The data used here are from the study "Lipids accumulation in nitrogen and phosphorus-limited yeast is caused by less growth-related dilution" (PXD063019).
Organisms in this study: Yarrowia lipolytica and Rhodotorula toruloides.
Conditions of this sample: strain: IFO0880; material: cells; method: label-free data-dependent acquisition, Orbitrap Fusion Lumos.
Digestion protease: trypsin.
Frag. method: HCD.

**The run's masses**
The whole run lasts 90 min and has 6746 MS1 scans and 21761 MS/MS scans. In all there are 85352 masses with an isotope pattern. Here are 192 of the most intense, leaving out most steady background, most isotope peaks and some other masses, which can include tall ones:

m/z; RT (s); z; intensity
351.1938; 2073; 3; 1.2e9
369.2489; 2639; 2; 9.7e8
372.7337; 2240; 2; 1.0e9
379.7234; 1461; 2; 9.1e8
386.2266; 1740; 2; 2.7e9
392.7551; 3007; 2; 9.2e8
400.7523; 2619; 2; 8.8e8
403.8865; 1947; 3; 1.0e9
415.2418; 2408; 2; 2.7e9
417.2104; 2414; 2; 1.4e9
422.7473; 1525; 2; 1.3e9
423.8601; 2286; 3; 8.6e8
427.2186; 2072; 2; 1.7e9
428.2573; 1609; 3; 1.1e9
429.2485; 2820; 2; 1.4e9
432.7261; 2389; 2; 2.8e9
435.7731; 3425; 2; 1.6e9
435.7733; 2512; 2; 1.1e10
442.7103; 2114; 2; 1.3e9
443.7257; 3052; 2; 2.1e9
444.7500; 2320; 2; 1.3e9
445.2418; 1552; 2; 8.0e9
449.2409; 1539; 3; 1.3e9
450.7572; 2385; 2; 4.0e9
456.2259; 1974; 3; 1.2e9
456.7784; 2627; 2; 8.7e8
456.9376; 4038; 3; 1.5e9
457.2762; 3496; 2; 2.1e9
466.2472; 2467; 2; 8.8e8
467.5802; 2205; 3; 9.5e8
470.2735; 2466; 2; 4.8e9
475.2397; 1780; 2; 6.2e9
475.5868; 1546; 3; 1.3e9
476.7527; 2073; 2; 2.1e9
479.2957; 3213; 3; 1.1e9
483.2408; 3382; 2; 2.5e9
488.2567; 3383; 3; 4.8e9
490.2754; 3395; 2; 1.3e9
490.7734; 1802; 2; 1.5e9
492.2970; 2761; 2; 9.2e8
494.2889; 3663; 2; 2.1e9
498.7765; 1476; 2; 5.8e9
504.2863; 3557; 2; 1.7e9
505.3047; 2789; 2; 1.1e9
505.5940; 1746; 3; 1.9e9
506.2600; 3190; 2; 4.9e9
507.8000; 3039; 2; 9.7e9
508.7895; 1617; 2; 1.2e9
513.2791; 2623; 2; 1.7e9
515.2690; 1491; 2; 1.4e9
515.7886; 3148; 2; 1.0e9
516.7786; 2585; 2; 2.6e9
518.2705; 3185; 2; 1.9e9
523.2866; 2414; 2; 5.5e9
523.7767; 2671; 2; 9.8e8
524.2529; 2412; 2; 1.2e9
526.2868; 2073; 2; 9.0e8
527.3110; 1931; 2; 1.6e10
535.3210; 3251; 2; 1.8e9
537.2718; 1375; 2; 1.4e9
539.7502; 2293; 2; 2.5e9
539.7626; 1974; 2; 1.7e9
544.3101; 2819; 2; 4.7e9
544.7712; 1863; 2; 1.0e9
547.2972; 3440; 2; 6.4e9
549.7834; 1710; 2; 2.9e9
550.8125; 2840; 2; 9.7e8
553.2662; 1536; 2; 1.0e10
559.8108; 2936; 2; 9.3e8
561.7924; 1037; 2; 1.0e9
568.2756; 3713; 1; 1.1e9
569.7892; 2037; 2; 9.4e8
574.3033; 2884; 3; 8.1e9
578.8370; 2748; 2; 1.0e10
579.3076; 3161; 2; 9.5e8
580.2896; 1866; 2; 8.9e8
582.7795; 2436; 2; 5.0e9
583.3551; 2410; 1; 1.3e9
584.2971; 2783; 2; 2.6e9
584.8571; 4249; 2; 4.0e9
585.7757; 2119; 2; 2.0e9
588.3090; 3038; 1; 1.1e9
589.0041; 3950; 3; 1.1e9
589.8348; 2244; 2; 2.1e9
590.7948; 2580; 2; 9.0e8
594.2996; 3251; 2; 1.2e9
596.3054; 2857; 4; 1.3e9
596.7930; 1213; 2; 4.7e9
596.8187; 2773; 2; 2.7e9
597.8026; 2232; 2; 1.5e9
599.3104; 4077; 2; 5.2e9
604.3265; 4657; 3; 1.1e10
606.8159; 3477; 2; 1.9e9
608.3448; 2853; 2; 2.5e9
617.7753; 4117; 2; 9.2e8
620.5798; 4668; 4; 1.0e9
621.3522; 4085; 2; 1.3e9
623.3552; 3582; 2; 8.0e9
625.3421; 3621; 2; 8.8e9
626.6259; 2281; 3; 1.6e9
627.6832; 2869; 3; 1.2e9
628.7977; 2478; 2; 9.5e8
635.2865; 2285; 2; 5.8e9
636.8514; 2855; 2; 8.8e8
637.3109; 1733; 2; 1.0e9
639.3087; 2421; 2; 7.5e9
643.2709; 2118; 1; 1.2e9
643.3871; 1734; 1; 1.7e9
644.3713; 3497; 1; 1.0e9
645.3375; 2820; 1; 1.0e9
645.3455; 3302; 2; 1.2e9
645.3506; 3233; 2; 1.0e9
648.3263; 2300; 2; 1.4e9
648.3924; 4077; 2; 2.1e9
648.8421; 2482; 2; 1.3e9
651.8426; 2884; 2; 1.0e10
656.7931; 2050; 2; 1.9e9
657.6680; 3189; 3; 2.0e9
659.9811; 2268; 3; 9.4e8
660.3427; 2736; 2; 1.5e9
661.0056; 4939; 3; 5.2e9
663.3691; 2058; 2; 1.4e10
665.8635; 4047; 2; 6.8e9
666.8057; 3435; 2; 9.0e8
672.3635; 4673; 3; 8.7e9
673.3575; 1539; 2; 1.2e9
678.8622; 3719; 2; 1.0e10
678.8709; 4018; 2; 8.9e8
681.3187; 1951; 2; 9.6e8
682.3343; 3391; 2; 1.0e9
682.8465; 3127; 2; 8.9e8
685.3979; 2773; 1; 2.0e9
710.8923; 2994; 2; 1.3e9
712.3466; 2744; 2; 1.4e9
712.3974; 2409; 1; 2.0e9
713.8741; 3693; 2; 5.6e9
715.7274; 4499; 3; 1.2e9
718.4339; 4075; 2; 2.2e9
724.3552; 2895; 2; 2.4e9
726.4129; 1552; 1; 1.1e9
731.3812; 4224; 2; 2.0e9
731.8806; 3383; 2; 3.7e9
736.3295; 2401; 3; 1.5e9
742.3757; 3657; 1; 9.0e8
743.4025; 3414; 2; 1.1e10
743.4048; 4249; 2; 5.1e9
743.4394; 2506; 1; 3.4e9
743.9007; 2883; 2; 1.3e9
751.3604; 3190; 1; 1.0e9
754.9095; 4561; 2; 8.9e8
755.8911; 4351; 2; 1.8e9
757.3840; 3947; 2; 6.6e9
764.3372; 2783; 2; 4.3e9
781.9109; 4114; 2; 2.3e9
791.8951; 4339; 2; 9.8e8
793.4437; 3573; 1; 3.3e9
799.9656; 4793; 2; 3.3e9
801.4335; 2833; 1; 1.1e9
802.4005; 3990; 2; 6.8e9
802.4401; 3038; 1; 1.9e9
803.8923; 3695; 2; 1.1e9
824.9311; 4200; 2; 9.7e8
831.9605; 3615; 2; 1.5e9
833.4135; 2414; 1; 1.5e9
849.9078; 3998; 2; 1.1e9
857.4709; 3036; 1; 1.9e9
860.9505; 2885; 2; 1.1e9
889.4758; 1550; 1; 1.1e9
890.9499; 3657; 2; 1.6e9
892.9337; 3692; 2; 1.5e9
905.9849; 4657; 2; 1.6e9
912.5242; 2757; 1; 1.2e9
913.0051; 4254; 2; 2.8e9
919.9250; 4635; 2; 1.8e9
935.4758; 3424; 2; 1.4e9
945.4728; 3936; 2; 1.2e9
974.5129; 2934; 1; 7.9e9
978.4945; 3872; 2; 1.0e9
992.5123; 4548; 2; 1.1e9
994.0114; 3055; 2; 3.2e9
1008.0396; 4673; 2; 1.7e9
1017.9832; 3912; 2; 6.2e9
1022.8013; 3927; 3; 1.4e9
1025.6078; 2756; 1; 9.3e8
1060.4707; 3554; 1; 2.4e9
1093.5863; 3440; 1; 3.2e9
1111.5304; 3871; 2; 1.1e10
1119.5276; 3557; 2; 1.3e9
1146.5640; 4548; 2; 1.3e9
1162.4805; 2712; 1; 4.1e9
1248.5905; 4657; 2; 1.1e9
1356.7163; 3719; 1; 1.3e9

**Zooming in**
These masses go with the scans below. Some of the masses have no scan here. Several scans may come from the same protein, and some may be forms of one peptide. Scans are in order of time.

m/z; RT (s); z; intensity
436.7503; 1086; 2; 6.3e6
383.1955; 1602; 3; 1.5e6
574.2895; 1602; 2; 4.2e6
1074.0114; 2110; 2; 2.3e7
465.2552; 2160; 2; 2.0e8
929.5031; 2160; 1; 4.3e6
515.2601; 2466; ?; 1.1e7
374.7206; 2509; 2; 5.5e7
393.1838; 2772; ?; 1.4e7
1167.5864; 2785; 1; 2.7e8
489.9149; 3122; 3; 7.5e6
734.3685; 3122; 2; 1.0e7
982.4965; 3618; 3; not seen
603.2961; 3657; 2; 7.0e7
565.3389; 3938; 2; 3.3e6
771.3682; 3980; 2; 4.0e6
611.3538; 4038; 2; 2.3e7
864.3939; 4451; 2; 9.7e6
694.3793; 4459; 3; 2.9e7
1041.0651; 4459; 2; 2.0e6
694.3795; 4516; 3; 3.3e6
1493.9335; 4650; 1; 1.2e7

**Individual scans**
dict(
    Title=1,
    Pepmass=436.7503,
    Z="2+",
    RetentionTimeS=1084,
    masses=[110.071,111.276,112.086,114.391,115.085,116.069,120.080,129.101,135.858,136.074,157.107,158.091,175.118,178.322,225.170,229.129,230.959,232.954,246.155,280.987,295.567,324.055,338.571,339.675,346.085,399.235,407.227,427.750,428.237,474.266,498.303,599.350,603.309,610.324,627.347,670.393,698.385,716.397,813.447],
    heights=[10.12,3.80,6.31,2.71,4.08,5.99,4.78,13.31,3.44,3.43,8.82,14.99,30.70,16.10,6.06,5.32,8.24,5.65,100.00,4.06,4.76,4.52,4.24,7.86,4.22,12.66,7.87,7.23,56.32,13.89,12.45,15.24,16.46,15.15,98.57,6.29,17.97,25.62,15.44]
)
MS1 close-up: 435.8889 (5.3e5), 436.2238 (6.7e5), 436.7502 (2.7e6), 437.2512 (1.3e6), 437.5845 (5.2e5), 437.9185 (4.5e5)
Likeliest peptide: RIEVEAR
ID confidence: near certain, 99%
From: Coatomer subunit beta' (FGENESH: predicted gene_1.424, A0A0K3C6U5)
Matched peaks:
246.155  y2+
627.347  b5+
428.237  parent-NH3++
175.118  y1+
716.397  y6+
698.385  b6+
603.309  y5+
599.350  a5+
610.324  b5-NH3+
158.091  y1-NH3+
474.266  y4+
399.235  b3+
498.303  b4+
157.107  y1-H2O+
427.750  parent-H2O++
112.086  imm. R-NH3
229.129  y2-NH3+

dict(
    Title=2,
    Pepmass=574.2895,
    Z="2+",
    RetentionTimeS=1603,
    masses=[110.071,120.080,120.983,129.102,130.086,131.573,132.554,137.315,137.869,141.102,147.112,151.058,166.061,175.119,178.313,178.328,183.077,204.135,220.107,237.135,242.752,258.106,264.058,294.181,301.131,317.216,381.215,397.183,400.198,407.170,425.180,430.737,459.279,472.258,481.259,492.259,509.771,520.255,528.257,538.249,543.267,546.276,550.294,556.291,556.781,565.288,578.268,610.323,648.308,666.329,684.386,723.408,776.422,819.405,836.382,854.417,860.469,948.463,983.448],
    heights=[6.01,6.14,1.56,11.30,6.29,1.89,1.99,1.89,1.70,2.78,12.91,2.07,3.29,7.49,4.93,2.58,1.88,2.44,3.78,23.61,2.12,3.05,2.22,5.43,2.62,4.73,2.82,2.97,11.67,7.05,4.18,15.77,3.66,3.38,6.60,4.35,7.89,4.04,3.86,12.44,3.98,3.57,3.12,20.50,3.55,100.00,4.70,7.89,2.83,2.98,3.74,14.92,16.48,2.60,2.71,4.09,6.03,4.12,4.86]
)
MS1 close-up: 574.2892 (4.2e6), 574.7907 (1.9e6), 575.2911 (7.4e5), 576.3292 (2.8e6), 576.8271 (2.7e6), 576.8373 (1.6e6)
Likeliest peptide: EGTHIQTSFK
ID confidence: near certain, 99%
From: Pre-mRNA-processing protein 45 (Rt10032_c10g4081, A0A511KKT8)
Matched peaks:
565.288  parent-H2O++
430.737  y7++
723.408  y6+
147.112  y1+
129.102  y1-H2O+
509.771  y9++
610.323  y5+
407.170  b4-H2O+
481.259  y8++
130.086  y1-NH3+
120.080  imm. F
860.469  y7+
110.071  imm. H
294.181  y2+
425.180  b4+
854.417  b8+
520.255  b5-H2O+
472.258  y8-H2O++
666.329  b6+
397.183  a4+
648.308  b6-H2O+
381.215  y3+
836.382  b8-H2O+

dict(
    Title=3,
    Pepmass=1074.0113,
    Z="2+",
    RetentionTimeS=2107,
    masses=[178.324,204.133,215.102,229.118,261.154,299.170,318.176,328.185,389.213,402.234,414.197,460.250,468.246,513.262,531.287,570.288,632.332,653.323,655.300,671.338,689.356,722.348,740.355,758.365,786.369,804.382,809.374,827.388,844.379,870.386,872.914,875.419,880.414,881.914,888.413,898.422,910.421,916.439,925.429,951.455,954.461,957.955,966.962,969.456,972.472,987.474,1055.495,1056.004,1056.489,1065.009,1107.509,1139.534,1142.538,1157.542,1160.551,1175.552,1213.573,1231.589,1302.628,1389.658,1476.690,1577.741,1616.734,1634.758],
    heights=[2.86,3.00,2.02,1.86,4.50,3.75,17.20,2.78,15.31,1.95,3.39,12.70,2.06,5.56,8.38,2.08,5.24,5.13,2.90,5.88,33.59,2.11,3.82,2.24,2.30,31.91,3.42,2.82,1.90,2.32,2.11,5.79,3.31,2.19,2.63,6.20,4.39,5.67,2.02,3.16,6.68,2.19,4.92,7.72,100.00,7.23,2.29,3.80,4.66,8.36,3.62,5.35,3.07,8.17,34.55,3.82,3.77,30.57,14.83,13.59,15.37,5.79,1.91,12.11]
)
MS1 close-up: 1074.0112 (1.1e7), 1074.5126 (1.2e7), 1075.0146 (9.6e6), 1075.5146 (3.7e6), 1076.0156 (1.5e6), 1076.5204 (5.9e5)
Likeliest peptide: VDLGQGTSSAASTPAN[Deamidated]GTAAAGGGK
ID confidence: near certain, 99%
From: Zn(2)-C6 fungal-type domain-containing protein (AAT19DRAFT_14699, A0A2T0A8V2)
Matched peaks:
972.472  y12+
1160.551  y14+
689.356  y9+
804.382  y10+
1231.589  y15+
318.176  y4+
1476.690  y18+
389.213  y5+
1302.628  y16+
1389.658  y17+
460.250  y6+
1634.758  y20+
531.287  y7+
1065.009  parent-H2O++
1157.542  b13-H2O+
969.456  b11-H2O+
987.474  b11+
954.461  y12-H2O+
898.422  b10-H2O+
671.338  b7+
1577.741  y19+
875.419  y11+
916.439  b10+
513.262  b5+
632.332  y8+
653.323  b7-H2O+
966.962  y23++
1056.489  b12-H2O+
261.154  y3+
910.421  y22++
1175.552  b13+
740.355  b8-H2O+
1213.573  y15-H2O+
299.170  internal LGQ
809.374  y20-NH3++
414.197  internal DLGQ
1142.538  y14-H2O+
204.133  y2+
827.388  b9-H2O+
328.185  b3+
786.369  y10-H2O+
758.365  b8+
881.914  y21++
957.955  y23-H2O++
872.914  y21-H2O++
570.288  b6+
215.102  b2+
1616.734  b18+
229.118  internal DL

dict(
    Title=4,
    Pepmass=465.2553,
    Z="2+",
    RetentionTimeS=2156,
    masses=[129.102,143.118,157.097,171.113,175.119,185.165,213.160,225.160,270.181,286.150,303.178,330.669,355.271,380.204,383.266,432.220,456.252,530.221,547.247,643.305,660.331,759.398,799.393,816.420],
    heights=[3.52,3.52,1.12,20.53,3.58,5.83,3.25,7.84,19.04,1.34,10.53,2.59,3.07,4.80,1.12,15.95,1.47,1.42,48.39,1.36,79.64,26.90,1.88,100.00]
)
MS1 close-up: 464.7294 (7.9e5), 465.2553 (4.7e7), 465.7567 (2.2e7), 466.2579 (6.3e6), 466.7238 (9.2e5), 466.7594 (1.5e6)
Likeliest peptide: IGVLDEQR
ID confidence: near certain, 99%
From: 40S ribosomal protein S9 (AAT19DRAFT_10737, A0A2S9ZZM3)
Matched peaks:
816.420  y7+
660.331  y5+
547.247  y4+
759.398  y6+
171.113  b2+
270.181  b3+
432.220  y3+
303.178  y2+
185.165  internal VL-CO
380.204  y6++
175.119  y1+
129.102  internal GV-CO
143.118  a2+
213.160  internal VL
355.271  a4+
330.669  y5++
799.393  y7-NH3+
456.252  parent-H2O++
530.221  y4-NH3+
643.305  y5-NH3+
286.150  y2-NH3+
157.097  internal GV
383.266  b4+

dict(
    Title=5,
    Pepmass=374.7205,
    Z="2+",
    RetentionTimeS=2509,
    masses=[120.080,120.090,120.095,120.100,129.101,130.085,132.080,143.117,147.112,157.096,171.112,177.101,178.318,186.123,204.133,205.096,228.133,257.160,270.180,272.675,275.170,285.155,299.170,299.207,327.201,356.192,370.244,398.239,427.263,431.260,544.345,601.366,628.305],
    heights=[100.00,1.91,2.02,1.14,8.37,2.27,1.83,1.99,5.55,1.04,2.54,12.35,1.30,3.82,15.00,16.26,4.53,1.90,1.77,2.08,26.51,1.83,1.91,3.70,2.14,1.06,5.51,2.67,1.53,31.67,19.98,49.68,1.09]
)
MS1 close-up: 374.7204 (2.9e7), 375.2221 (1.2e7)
Likeliest peptide: FGLGVAGK
ID confidence: very likely, 95%
From: Pre-mRNA-processing protein 45 (Rt10032_c10g4081, A0A511KKT8)
Matched peaks:
120.080  imm. F
601.366  y7+
431.260  y5+
275.170  y3+
544.345  y6+
205.096  b2+
204.133  y2+
177.101  a2+
129.101  y1-H2O+
147.112  y1+
228.133  internal GLG
186.123  y2-H2O+
171.112  internal GL
130.085  y1-NH3+
327.201  internal GLGV
272.675  y6++
143.117  internal GL-CO
257.160  y3-H2O+
285.155  internal GVAG
270.180  internal LGV
157.096  internal GV

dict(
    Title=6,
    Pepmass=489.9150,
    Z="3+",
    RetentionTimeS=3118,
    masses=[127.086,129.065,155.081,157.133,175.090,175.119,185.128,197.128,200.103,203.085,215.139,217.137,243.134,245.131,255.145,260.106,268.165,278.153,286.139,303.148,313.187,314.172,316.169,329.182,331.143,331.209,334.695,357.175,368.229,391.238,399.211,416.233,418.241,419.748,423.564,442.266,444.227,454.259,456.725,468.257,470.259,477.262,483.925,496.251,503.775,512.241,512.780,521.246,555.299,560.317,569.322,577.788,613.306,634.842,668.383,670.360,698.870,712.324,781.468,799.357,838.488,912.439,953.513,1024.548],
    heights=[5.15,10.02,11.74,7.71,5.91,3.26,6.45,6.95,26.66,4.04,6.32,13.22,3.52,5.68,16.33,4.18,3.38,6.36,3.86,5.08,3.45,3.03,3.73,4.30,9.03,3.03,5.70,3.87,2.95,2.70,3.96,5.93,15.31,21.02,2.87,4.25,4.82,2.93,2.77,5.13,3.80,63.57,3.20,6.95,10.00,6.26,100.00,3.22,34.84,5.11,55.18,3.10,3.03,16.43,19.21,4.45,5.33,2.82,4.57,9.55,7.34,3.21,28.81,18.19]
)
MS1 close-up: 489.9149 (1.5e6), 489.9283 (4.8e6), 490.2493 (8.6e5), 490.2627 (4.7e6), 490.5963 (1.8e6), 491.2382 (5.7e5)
Likeliest peptide: ELALEISTDPDHK
ID confidence: very likely, 90%
From: Coatomer subunit beta' (FGENESH: predicted gene_1.424, A0A0K3C6U5)
Matched peaks:
200.103  y3++
799.357  y7+
496.251  y4+
215.139  a2+
512.241  y9-H2O++
243.134  b2+
521.246  y9++
912.439  y8+
577.788  y10++
613.306  y11++
314.172  b3+
712.324  y6+
456.725  y8++

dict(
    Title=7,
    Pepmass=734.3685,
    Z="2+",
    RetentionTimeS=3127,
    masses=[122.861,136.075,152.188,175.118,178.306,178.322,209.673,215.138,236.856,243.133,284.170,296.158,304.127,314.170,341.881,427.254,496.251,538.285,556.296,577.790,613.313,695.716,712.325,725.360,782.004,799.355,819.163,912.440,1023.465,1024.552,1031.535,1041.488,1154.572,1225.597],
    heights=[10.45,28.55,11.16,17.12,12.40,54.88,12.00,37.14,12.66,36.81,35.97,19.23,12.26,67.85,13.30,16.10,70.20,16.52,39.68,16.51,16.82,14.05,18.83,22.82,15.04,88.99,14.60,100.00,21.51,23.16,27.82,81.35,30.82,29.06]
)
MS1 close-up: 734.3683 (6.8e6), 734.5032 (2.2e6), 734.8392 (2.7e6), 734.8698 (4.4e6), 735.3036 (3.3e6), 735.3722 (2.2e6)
Same neutral mass as scan 6, in a different charge state and at about the same time. The peaks in common include that scan's b2+, b3+, y4+, y6+, y7+, y8+, y10++ and y11++.
Likeliest peptide: ELALEISTDPDHK
ID confidence: near certain, 99%
From: Coatomer subunit beta' (FGENESH: predicted gene_1.424, A0A0K3C6U5)
Matched peaks:
912.440  y8+
799.355  y7+
1041.488  y9+
496.251  y4+
314.170  b3+
556.296  b5+
215.138  a2+
243.133  b2+
284.170  y2+
1154.572  y10+
1225.597  y11+
725.360  parent-H2O++
1023.465  y9-H2O+
296.158  b3-H2O+
712.325  y6+
613.313  y11++
538.285  b5-H2O+
577.790  y10++
427.254  b4+

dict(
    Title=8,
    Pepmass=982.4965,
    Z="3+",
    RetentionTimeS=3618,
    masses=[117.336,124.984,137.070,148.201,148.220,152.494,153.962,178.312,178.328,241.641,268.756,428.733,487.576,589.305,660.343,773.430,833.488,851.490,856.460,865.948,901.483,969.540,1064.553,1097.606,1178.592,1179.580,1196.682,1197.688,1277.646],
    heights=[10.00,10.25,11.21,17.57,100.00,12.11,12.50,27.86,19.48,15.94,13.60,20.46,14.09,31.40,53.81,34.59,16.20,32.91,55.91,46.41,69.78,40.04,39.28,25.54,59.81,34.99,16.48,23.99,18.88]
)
Likeliest peptide: RTAAGNTLALQVDADGNVNYGAIATQGQR
ID confidence: very likely, 90%
From: Pre-mRNA-processing protein 45 (Rt10032_c10g4081, A0A511KKT8)
Matched peaks:
901.483  y9+
1178.592  y11+
856.460  b9+
660.343  y6+
969.540  b10+
1064.553  y10+
1179.580  y23-NH3++
773.430  y7+
589.305  y5+
1097.606  b11+
1197.688  b12+ 13C
428.733  b9++
1277.646  y12+
1196.682  b12+

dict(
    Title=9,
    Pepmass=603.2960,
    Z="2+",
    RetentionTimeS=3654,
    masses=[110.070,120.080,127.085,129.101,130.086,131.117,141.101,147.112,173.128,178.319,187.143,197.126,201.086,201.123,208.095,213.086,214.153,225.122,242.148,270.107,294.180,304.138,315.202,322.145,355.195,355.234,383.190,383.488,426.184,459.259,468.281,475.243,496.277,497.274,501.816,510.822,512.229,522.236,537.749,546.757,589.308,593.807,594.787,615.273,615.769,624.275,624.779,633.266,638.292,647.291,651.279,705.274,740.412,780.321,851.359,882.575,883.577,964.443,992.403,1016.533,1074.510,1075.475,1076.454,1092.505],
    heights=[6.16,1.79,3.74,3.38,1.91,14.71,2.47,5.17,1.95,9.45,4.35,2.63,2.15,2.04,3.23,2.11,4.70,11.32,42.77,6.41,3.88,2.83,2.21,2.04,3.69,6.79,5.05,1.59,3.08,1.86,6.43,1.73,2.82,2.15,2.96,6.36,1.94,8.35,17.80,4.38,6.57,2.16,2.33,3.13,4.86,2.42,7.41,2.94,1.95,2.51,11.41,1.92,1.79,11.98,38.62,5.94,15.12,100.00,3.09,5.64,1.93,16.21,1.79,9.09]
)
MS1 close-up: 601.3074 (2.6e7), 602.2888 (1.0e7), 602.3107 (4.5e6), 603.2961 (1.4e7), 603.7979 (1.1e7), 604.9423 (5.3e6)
Likeliest peptide: IQLAEEC[Nethylmaleimide]FK
ID confidence: near certain, 99%
From: Coatomer subunit beta' (FGENESH: predicted gene_1.424, A0A0K3C6U5)
Matched peaks:
964.443  y7+
242.148  b2+
851.359  y6+
537.749  y8-H2O++
1075.475  y8-NH3+
780.321  y5+
651.279  y4+
225.122  b2-NH3+
1092.505  y8+
522.236  y3+
355.234  b3+
147.112  y1+
214.153  a2+
546.757  y8++
294.180  y2+
129.101  y1-H2O+
426.184  y6++
633.266  y4-H2O+
594.787  parent-NH3++
201.086  internal AE
130.086  y1-NH3+
120.080  imm. F

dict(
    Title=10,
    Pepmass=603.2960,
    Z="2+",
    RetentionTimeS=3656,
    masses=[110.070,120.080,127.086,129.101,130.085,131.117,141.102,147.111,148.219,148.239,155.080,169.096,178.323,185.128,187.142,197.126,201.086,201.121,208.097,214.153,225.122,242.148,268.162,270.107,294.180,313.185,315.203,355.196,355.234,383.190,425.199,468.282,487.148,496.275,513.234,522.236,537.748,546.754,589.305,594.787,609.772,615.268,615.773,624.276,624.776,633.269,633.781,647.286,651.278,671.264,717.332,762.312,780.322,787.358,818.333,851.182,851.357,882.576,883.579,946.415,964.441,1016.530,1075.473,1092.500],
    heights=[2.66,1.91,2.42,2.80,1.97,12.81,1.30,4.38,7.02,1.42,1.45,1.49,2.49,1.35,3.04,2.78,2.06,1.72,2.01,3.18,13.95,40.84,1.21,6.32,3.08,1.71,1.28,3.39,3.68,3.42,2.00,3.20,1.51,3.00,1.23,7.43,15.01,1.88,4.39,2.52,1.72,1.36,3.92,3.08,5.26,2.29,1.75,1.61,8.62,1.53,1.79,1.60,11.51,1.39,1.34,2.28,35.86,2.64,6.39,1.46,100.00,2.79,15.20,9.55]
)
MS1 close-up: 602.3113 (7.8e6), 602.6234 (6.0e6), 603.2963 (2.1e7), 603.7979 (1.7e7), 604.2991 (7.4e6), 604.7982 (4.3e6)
The same precursor as scan 9 and at about the same time. Shared peaks include that scan's y2+, y3+, y4+, y5+, y6+, y7+, y8+ and y8++.
Likeliest peptide: IQLAEEC[Nethylmaleimide]FK
ID confidence: near certain, 99%
From: Coatomer subunit beta' (FGENESH: predicted gene_1.424, A0A0K3C6U5)
Matched peaks:
964.441  y7+
242.148  b2+
851.357  y6+
1075.473  y8-NH3+
537.748  y8-H2O++
225.122  b2-NH3+
780.322  y5+
1092.500  y8+
651.278  y4+
522.236  y3+
147.111  y1+
355.234  b3+
214.153  a2+
294.180  y2+
129.101  y1-H2O+
594.787  parent-NH3++
633.269  y4-H2O+
201.086  internal AE
130.085  y1-NH3+
120.080  imm. F
546.754  y8++
313.185  internal QLA
762.312  y5-H2O+
487.148  internal EEC[Nethylmaleimide]
185.128  internal LA

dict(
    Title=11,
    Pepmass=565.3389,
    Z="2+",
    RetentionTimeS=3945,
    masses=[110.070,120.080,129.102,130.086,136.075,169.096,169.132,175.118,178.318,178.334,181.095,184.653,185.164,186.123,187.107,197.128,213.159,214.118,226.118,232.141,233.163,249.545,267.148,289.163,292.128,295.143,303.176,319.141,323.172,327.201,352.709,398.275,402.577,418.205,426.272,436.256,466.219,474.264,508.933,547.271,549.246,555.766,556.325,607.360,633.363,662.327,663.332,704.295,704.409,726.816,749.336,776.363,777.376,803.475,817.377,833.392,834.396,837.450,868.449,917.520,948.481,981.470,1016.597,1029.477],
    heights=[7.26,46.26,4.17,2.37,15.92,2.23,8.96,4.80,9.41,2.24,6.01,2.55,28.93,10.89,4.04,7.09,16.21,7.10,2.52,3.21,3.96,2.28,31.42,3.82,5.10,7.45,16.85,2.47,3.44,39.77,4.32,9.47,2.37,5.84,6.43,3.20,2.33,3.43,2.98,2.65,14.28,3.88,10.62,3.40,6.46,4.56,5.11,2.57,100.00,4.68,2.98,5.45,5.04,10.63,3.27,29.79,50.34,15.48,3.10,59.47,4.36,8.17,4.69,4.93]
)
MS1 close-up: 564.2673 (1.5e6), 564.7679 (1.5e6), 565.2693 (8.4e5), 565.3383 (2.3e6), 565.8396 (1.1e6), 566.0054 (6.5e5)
Likeliest peptide: IVNVPSFVVR
ID confidence: near certain, 99%
From: 40S ribosomal protein S9 (AAT19DRAFT_10737, A0A2S9ZZM3)
Matched peaks:
704.409  y6+
917.520  y8+
120.080  imm. F
327.201  b3+
185.164  a2+
213.159  b2+
186.123  internal VN-CO
803.475  y7+
556.325  parent-H2O++
398.275  a4+
169.132  internal VP-CO
214.118  internal VN
197.128  internal VP
426.272  b4+
175.118  y1+
1016.597  y9+
352.709  y6++
607.360  y5+

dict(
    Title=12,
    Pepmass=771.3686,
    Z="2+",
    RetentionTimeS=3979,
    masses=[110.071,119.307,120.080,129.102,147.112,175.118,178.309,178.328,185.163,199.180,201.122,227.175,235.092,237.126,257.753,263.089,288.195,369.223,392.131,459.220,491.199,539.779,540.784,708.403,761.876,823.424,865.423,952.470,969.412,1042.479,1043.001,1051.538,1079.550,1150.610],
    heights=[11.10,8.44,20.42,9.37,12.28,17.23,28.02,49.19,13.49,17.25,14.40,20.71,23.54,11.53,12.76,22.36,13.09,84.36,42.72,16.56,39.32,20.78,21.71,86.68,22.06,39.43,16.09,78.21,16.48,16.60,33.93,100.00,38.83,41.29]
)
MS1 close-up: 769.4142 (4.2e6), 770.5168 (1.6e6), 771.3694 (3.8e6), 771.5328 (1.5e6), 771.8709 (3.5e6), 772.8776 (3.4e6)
Likeliest peptide: MMEVVEDPLEPPR
ID confidence: near certain, 99%
From: Pre-mRNA-processing protein 45 (Rt10032_c10g4081, A0A511KKT8)
Matched peaks:
1051.538  y9+
708.403  y6+
369.223  y3+
952.470  y8+
392.131  b3+
1150.610  y10+
823.424  y7+
491.199  b4+
235.092  a2+
263.089  b2+
175.118  y1+

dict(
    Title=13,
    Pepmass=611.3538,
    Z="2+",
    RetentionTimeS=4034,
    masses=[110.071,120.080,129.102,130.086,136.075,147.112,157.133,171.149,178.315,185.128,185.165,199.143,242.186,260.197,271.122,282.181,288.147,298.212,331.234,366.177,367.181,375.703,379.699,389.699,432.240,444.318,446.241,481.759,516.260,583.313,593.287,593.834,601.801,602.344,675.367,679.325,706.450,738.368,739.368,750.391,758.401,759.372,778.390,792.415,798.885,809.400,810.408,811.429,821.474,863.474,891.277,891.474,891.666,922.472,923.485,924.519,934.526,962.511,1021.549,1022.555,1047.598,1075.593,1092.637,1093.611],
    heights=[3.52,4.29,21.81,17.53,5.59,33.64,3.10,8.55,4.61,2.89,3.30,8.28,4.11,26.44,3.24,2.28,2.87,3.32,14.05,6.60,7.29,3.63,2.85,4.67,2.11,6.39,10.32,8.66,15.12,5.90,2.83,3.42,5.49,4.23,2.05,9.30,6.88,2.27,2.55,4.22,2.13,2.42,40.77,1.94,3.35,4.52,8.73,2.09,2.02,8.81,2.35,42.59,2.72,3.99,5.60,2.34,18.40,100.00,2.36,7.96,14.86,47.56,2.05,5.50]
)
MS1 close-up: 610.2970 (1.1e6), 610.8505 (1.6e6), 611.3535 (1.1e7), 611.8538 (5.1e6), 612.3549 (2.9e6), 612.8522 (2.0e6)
Likeliest peptide: MRLDYVLALK
ID confidence: near certain, 99%
From: 40S ribosomal protein S9 (AAT19DRAFT_10737, A0A2S9ZZM3)
Matched peaks:
962.511  b8+
1075.593  b9+
891.474  b7+
778.390  b6+
147.112  y1+
260.197  y2+
129.102  y1-H2O+
130.086  y1-NH3+
516.260  b4+
1047.598  a9+
331.234  y3+
446.241  b7++
679.325  b5+
863.474  a7+
481.759  b8++
706.450  y6+
444.318  y4+
136.075  imm. Y
389.699  b6++
602.344  parent-H2O++
750.391  a6+
242.186  y2-H2O+
298.212  internal LAL
271.122  b2-NH3+
157.133  internal LA-CO
185.128  internal LA
288.147  b2+
821.474  y7+

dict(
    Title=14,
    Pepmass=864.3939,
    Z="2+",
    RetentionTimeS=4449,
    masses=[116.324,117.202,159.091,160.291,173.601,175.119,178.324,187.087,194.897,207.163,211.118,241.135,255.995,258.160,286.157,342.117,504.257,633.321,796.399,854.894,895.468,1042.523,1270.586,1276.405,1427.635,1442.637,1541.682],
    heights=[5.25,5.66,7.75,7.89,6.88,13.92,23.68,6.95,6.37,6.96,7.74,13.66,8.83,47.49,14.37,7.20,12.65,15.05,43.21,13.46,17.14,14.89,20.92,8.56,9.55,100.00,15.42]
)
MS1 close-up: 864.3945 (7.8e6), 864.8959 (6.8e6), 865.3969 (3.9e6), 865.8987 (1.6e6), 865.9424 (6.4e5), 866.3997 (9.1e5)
Likeliest peptide: WVGDC[Nethylmaleimide]FVYTTAANR
ID confidence: near certain, 99%
From: Coatomer subunit beta' (FGENESH: predicted gene_1.424, A0A0K3C6U5)
Matched peaks:
1442.637  y12+
258.160  a2+
796.399  y7+
1270.586  y10+
895.468  y8+
1541.682  y13+
633.321  y6+
1042.523  y9+
286.157  b2+
175.119  y1+
159.091  imm. W

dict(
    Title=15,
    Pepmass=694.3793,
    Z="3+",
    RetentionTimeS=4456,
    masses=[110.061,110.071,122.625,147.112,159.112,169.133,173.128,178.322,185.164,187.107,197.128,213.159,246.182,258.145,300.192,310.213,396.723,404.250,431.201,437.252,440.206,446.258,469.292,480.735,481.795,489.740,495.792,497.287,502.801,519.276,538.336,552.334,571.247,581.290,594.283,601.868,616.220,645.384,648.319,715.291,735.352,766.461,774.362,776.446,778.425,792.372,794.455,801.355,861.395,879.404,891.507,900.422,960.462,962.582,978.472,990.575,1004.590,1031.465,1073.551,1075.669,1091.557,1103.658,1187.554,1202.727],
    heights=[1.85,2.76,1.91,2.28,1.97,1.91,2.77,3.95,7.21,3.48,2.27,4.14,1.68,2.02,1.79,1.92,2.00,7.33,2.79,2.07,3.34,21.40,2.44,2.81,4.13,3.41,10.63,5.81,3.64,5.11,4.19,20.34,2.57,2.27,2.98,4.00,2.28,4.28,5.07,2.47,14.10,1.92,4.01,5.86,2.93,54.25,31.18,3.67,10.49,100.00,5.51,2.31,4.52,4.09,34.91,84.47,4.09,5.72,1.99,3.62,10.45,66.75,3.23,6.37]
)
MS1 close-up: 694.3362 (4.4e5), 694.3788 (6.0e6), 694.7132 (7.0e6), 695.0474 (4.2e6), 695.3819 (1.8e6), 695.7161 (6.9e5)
Likeliest peptide: VIFHPSLPVLVSGSEDGTVK
ID confidence: near certain, 99%
From: Coatomer subunit beta' (FGENESH: predicted gene_1.424, A0A0K3C6U5)
Matched peaks:
879.404  y9+
990.575  b9+
1103.658  b10+
792.372  y8+
978.472  y10+
794.455  b7+
446.258  b8++
552.334  b10++
735.352  y7+
495.792  b9++
861.395  y9-H2O+
1091.557  y11+
404.250  y4+
185.164  a2+
1202.727  b11+
776.446  b7-H2O+
497.287  b4+
891.507  b8+
519.276  y5+
648.319  y6+
960.462  y10-H2O+
645.384  b12++
213.159  b2+
962.582  a9+
774.362  y8-H2O+
601.868  b11++
1075.669  a10+
187.107  internal VS
489.740  y10++
440.206  y9++
480.735  y10-H2O++
431.201  y9-H2O++
110.071  imm. H
469.292  a4+
147.112  y1+
197.128  internal PV
437.252  b8-H2O++
258.145  internal GTV
1073.551  y11-H2O+
159.112  internal VS-CO
310.213  internal LPV
766.461  a7+
169.133  internal PV-CO
300.192  internal LVS
246.182  y2+

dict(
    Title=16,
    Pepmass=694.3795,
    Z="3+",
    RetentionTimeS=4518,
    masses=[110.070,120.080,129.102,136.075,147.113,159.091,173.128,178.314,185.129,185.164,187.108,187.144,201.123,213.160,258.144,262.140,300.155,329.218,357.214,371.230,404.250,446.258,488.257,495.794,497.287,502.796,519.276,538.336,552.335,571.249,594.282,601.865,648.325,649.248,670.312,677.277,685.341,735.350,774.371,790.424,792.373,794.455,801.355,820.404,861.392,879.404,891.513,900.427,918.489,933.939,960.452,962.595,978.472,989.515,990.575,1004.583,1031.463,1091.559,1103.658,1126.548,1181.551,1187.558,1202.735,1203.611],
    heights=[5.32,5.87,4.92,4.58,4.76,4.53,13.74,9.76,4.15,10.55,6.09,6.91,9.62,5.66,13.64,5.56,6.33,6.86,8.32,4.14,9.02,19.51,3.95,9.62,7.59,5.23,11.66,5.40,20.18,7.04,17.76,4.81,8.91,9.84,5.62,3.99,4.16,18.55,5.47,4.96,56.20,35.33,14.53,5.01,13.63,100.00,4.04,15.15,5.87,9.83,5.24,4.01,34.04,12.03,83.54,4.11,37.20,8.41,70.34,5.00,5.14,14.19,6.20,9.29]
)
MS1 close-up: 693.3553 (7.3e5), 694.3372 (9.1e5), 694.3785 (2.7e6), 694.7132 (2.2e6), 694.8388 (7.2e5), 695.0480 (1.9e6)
The same precursor as scan 15. The peaks in common include that scan's y4+, y5+, y6+, y7+, y8+, y9+, y10+ and y11+.
Likeliest peptide: VIFHPSLPVLVSGSEDGTVK
ID confidence: near certain, 99%
From: Coatomer subunit beta' (FGENESH: predicted gene_1.424, A0A0K3C6U5)
Matched peaks:
879.404  y9+
990.575  b9+
1103.658  b10+
792.373  y8+
794.455  b7+
978.472  y10+
552.335  b10++
446.258  b8++
735.350  y7+
173.128  internal SL-CO
258.144  internal GTV
861.392  y9-H2O+
519.276  y5+
185.164  a2+
201.123  internal SL
495.794  b9++
404.250  y4+
648.325  y6+
1091.559  y11+
357.214  internal LVSG
497.287  b4+
329.218  y3-H2O+
1202.735  b11+
187.108  internal VS
120.080  imm. F
213.160  b2+
110.070  imm. H
129.102  y1-H2O+
601.865  b11++
147.113  y1+
891.513  b8+

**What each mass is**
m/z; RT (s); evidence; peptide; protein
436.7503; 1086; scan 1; RIEVEAR; Coatomer subunit beta' (A0A0K3C6U5)
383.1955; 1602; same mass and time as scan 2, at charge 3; EGTHIQTSFK; Pre-mRNA-processing protein 45 (A0A511KKT8)
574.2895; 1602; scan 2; EGTHIQTSFK; Pre-mRNA-processing protein 45 (A0A511KKT8)
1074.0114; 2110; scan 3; VDLGQGTSSAASTPAN[Deamidated]GTAAAGGGK; Zn(2)-C6 fungal-type domain-containing protein (A0A2T0A8V2)
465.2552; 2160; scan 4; IGVLDEQR; 40S ribosomal protein S9 (A0A2S9ZZM3)
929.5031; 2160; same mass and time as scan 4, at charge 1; IGVLDEQR; 40S ribosomal protein S9 (A0A2S9ZZM3)
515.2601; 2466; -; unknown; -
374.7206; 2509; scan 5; FGLGVAGK; Pre-mRNA-processing protein 45 (A0A511KKT8)
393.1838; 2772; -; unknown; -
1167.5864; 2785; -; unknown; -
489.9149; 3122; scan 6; ELALEISTDPDHK; Coatomer subunit beta' (A0A0K3C6U5)
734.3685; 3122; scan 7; ELALEISTDPDHK; Coatomer subunit beta' (A0A0K3C6U5)
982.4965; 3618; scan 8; RTAAGNTLALQVDADGNVNYGAIATQGQR; Pre-mRNA-processing protein 45 (A0A511KKT8)
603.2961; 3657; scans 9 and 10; IQLAEEC[Nethylmaleimide]FK; Coatomer subunit beta' (A0A0K3C6U5)
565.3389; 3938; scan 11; IVNVPSFVVR; 40S ribosomal protein S9 (A0A2S9ZZM3)
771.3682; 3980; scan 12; MMEVVEDPLEPPR; Pre-mRNA-processing protein 45 (A0A511KKT8)
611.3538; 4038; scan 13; MRLDYVLALK; 40S ribosomal protein S9 (A0A2S9ZZM3)
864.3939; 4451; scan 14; WVGDC[Nethylmaleimide]FVYTTAANR; Coatomer subunit beta' (A0A0K3C6U5)
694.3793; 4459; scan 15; VIFHPSLPVLVSGSEDGTVK; Coatomer subunit beta' (A0A0K3C6U5)
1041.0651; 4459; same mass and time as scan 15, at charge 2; VIFHPSLPVLVSGSEDGTVK; Coatomer subunit beta' (A0A0K3C6U5)
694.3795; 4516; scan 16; VIFHPSLPVLVSGSEDGTVK; Coatomer subunit beta' (A0A0K3C6U5)
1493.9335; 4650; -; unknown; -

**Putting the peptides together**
- Scans 1, 6, 7, 9, 10, 14, 15 and 16: 5 peptides of Coatomer subunit beta' (FGENESH: predicted gene_1.424, A0A0K3C6U5). These scans cover residues 234-253, 460-466, 529-542, 632-644 and 686-694 of its 900 residues.
- Scans 2, 5, 8 and 12: 4 peptides of Pre-mRNA-processing protein 45 (Rt10032_c10g4081, A0A511KKT8). These scans cover residues 85-123, 203-215 and 540-547 of its 611 residues.
- Scans 4, 11 and 13: 3 peptides of 40S ribosomal protein S9 (AAT19DRAFT_10737, A0A2S9ZZM3). These scans cover residues 83-100 and 140-149 of its 195 residues.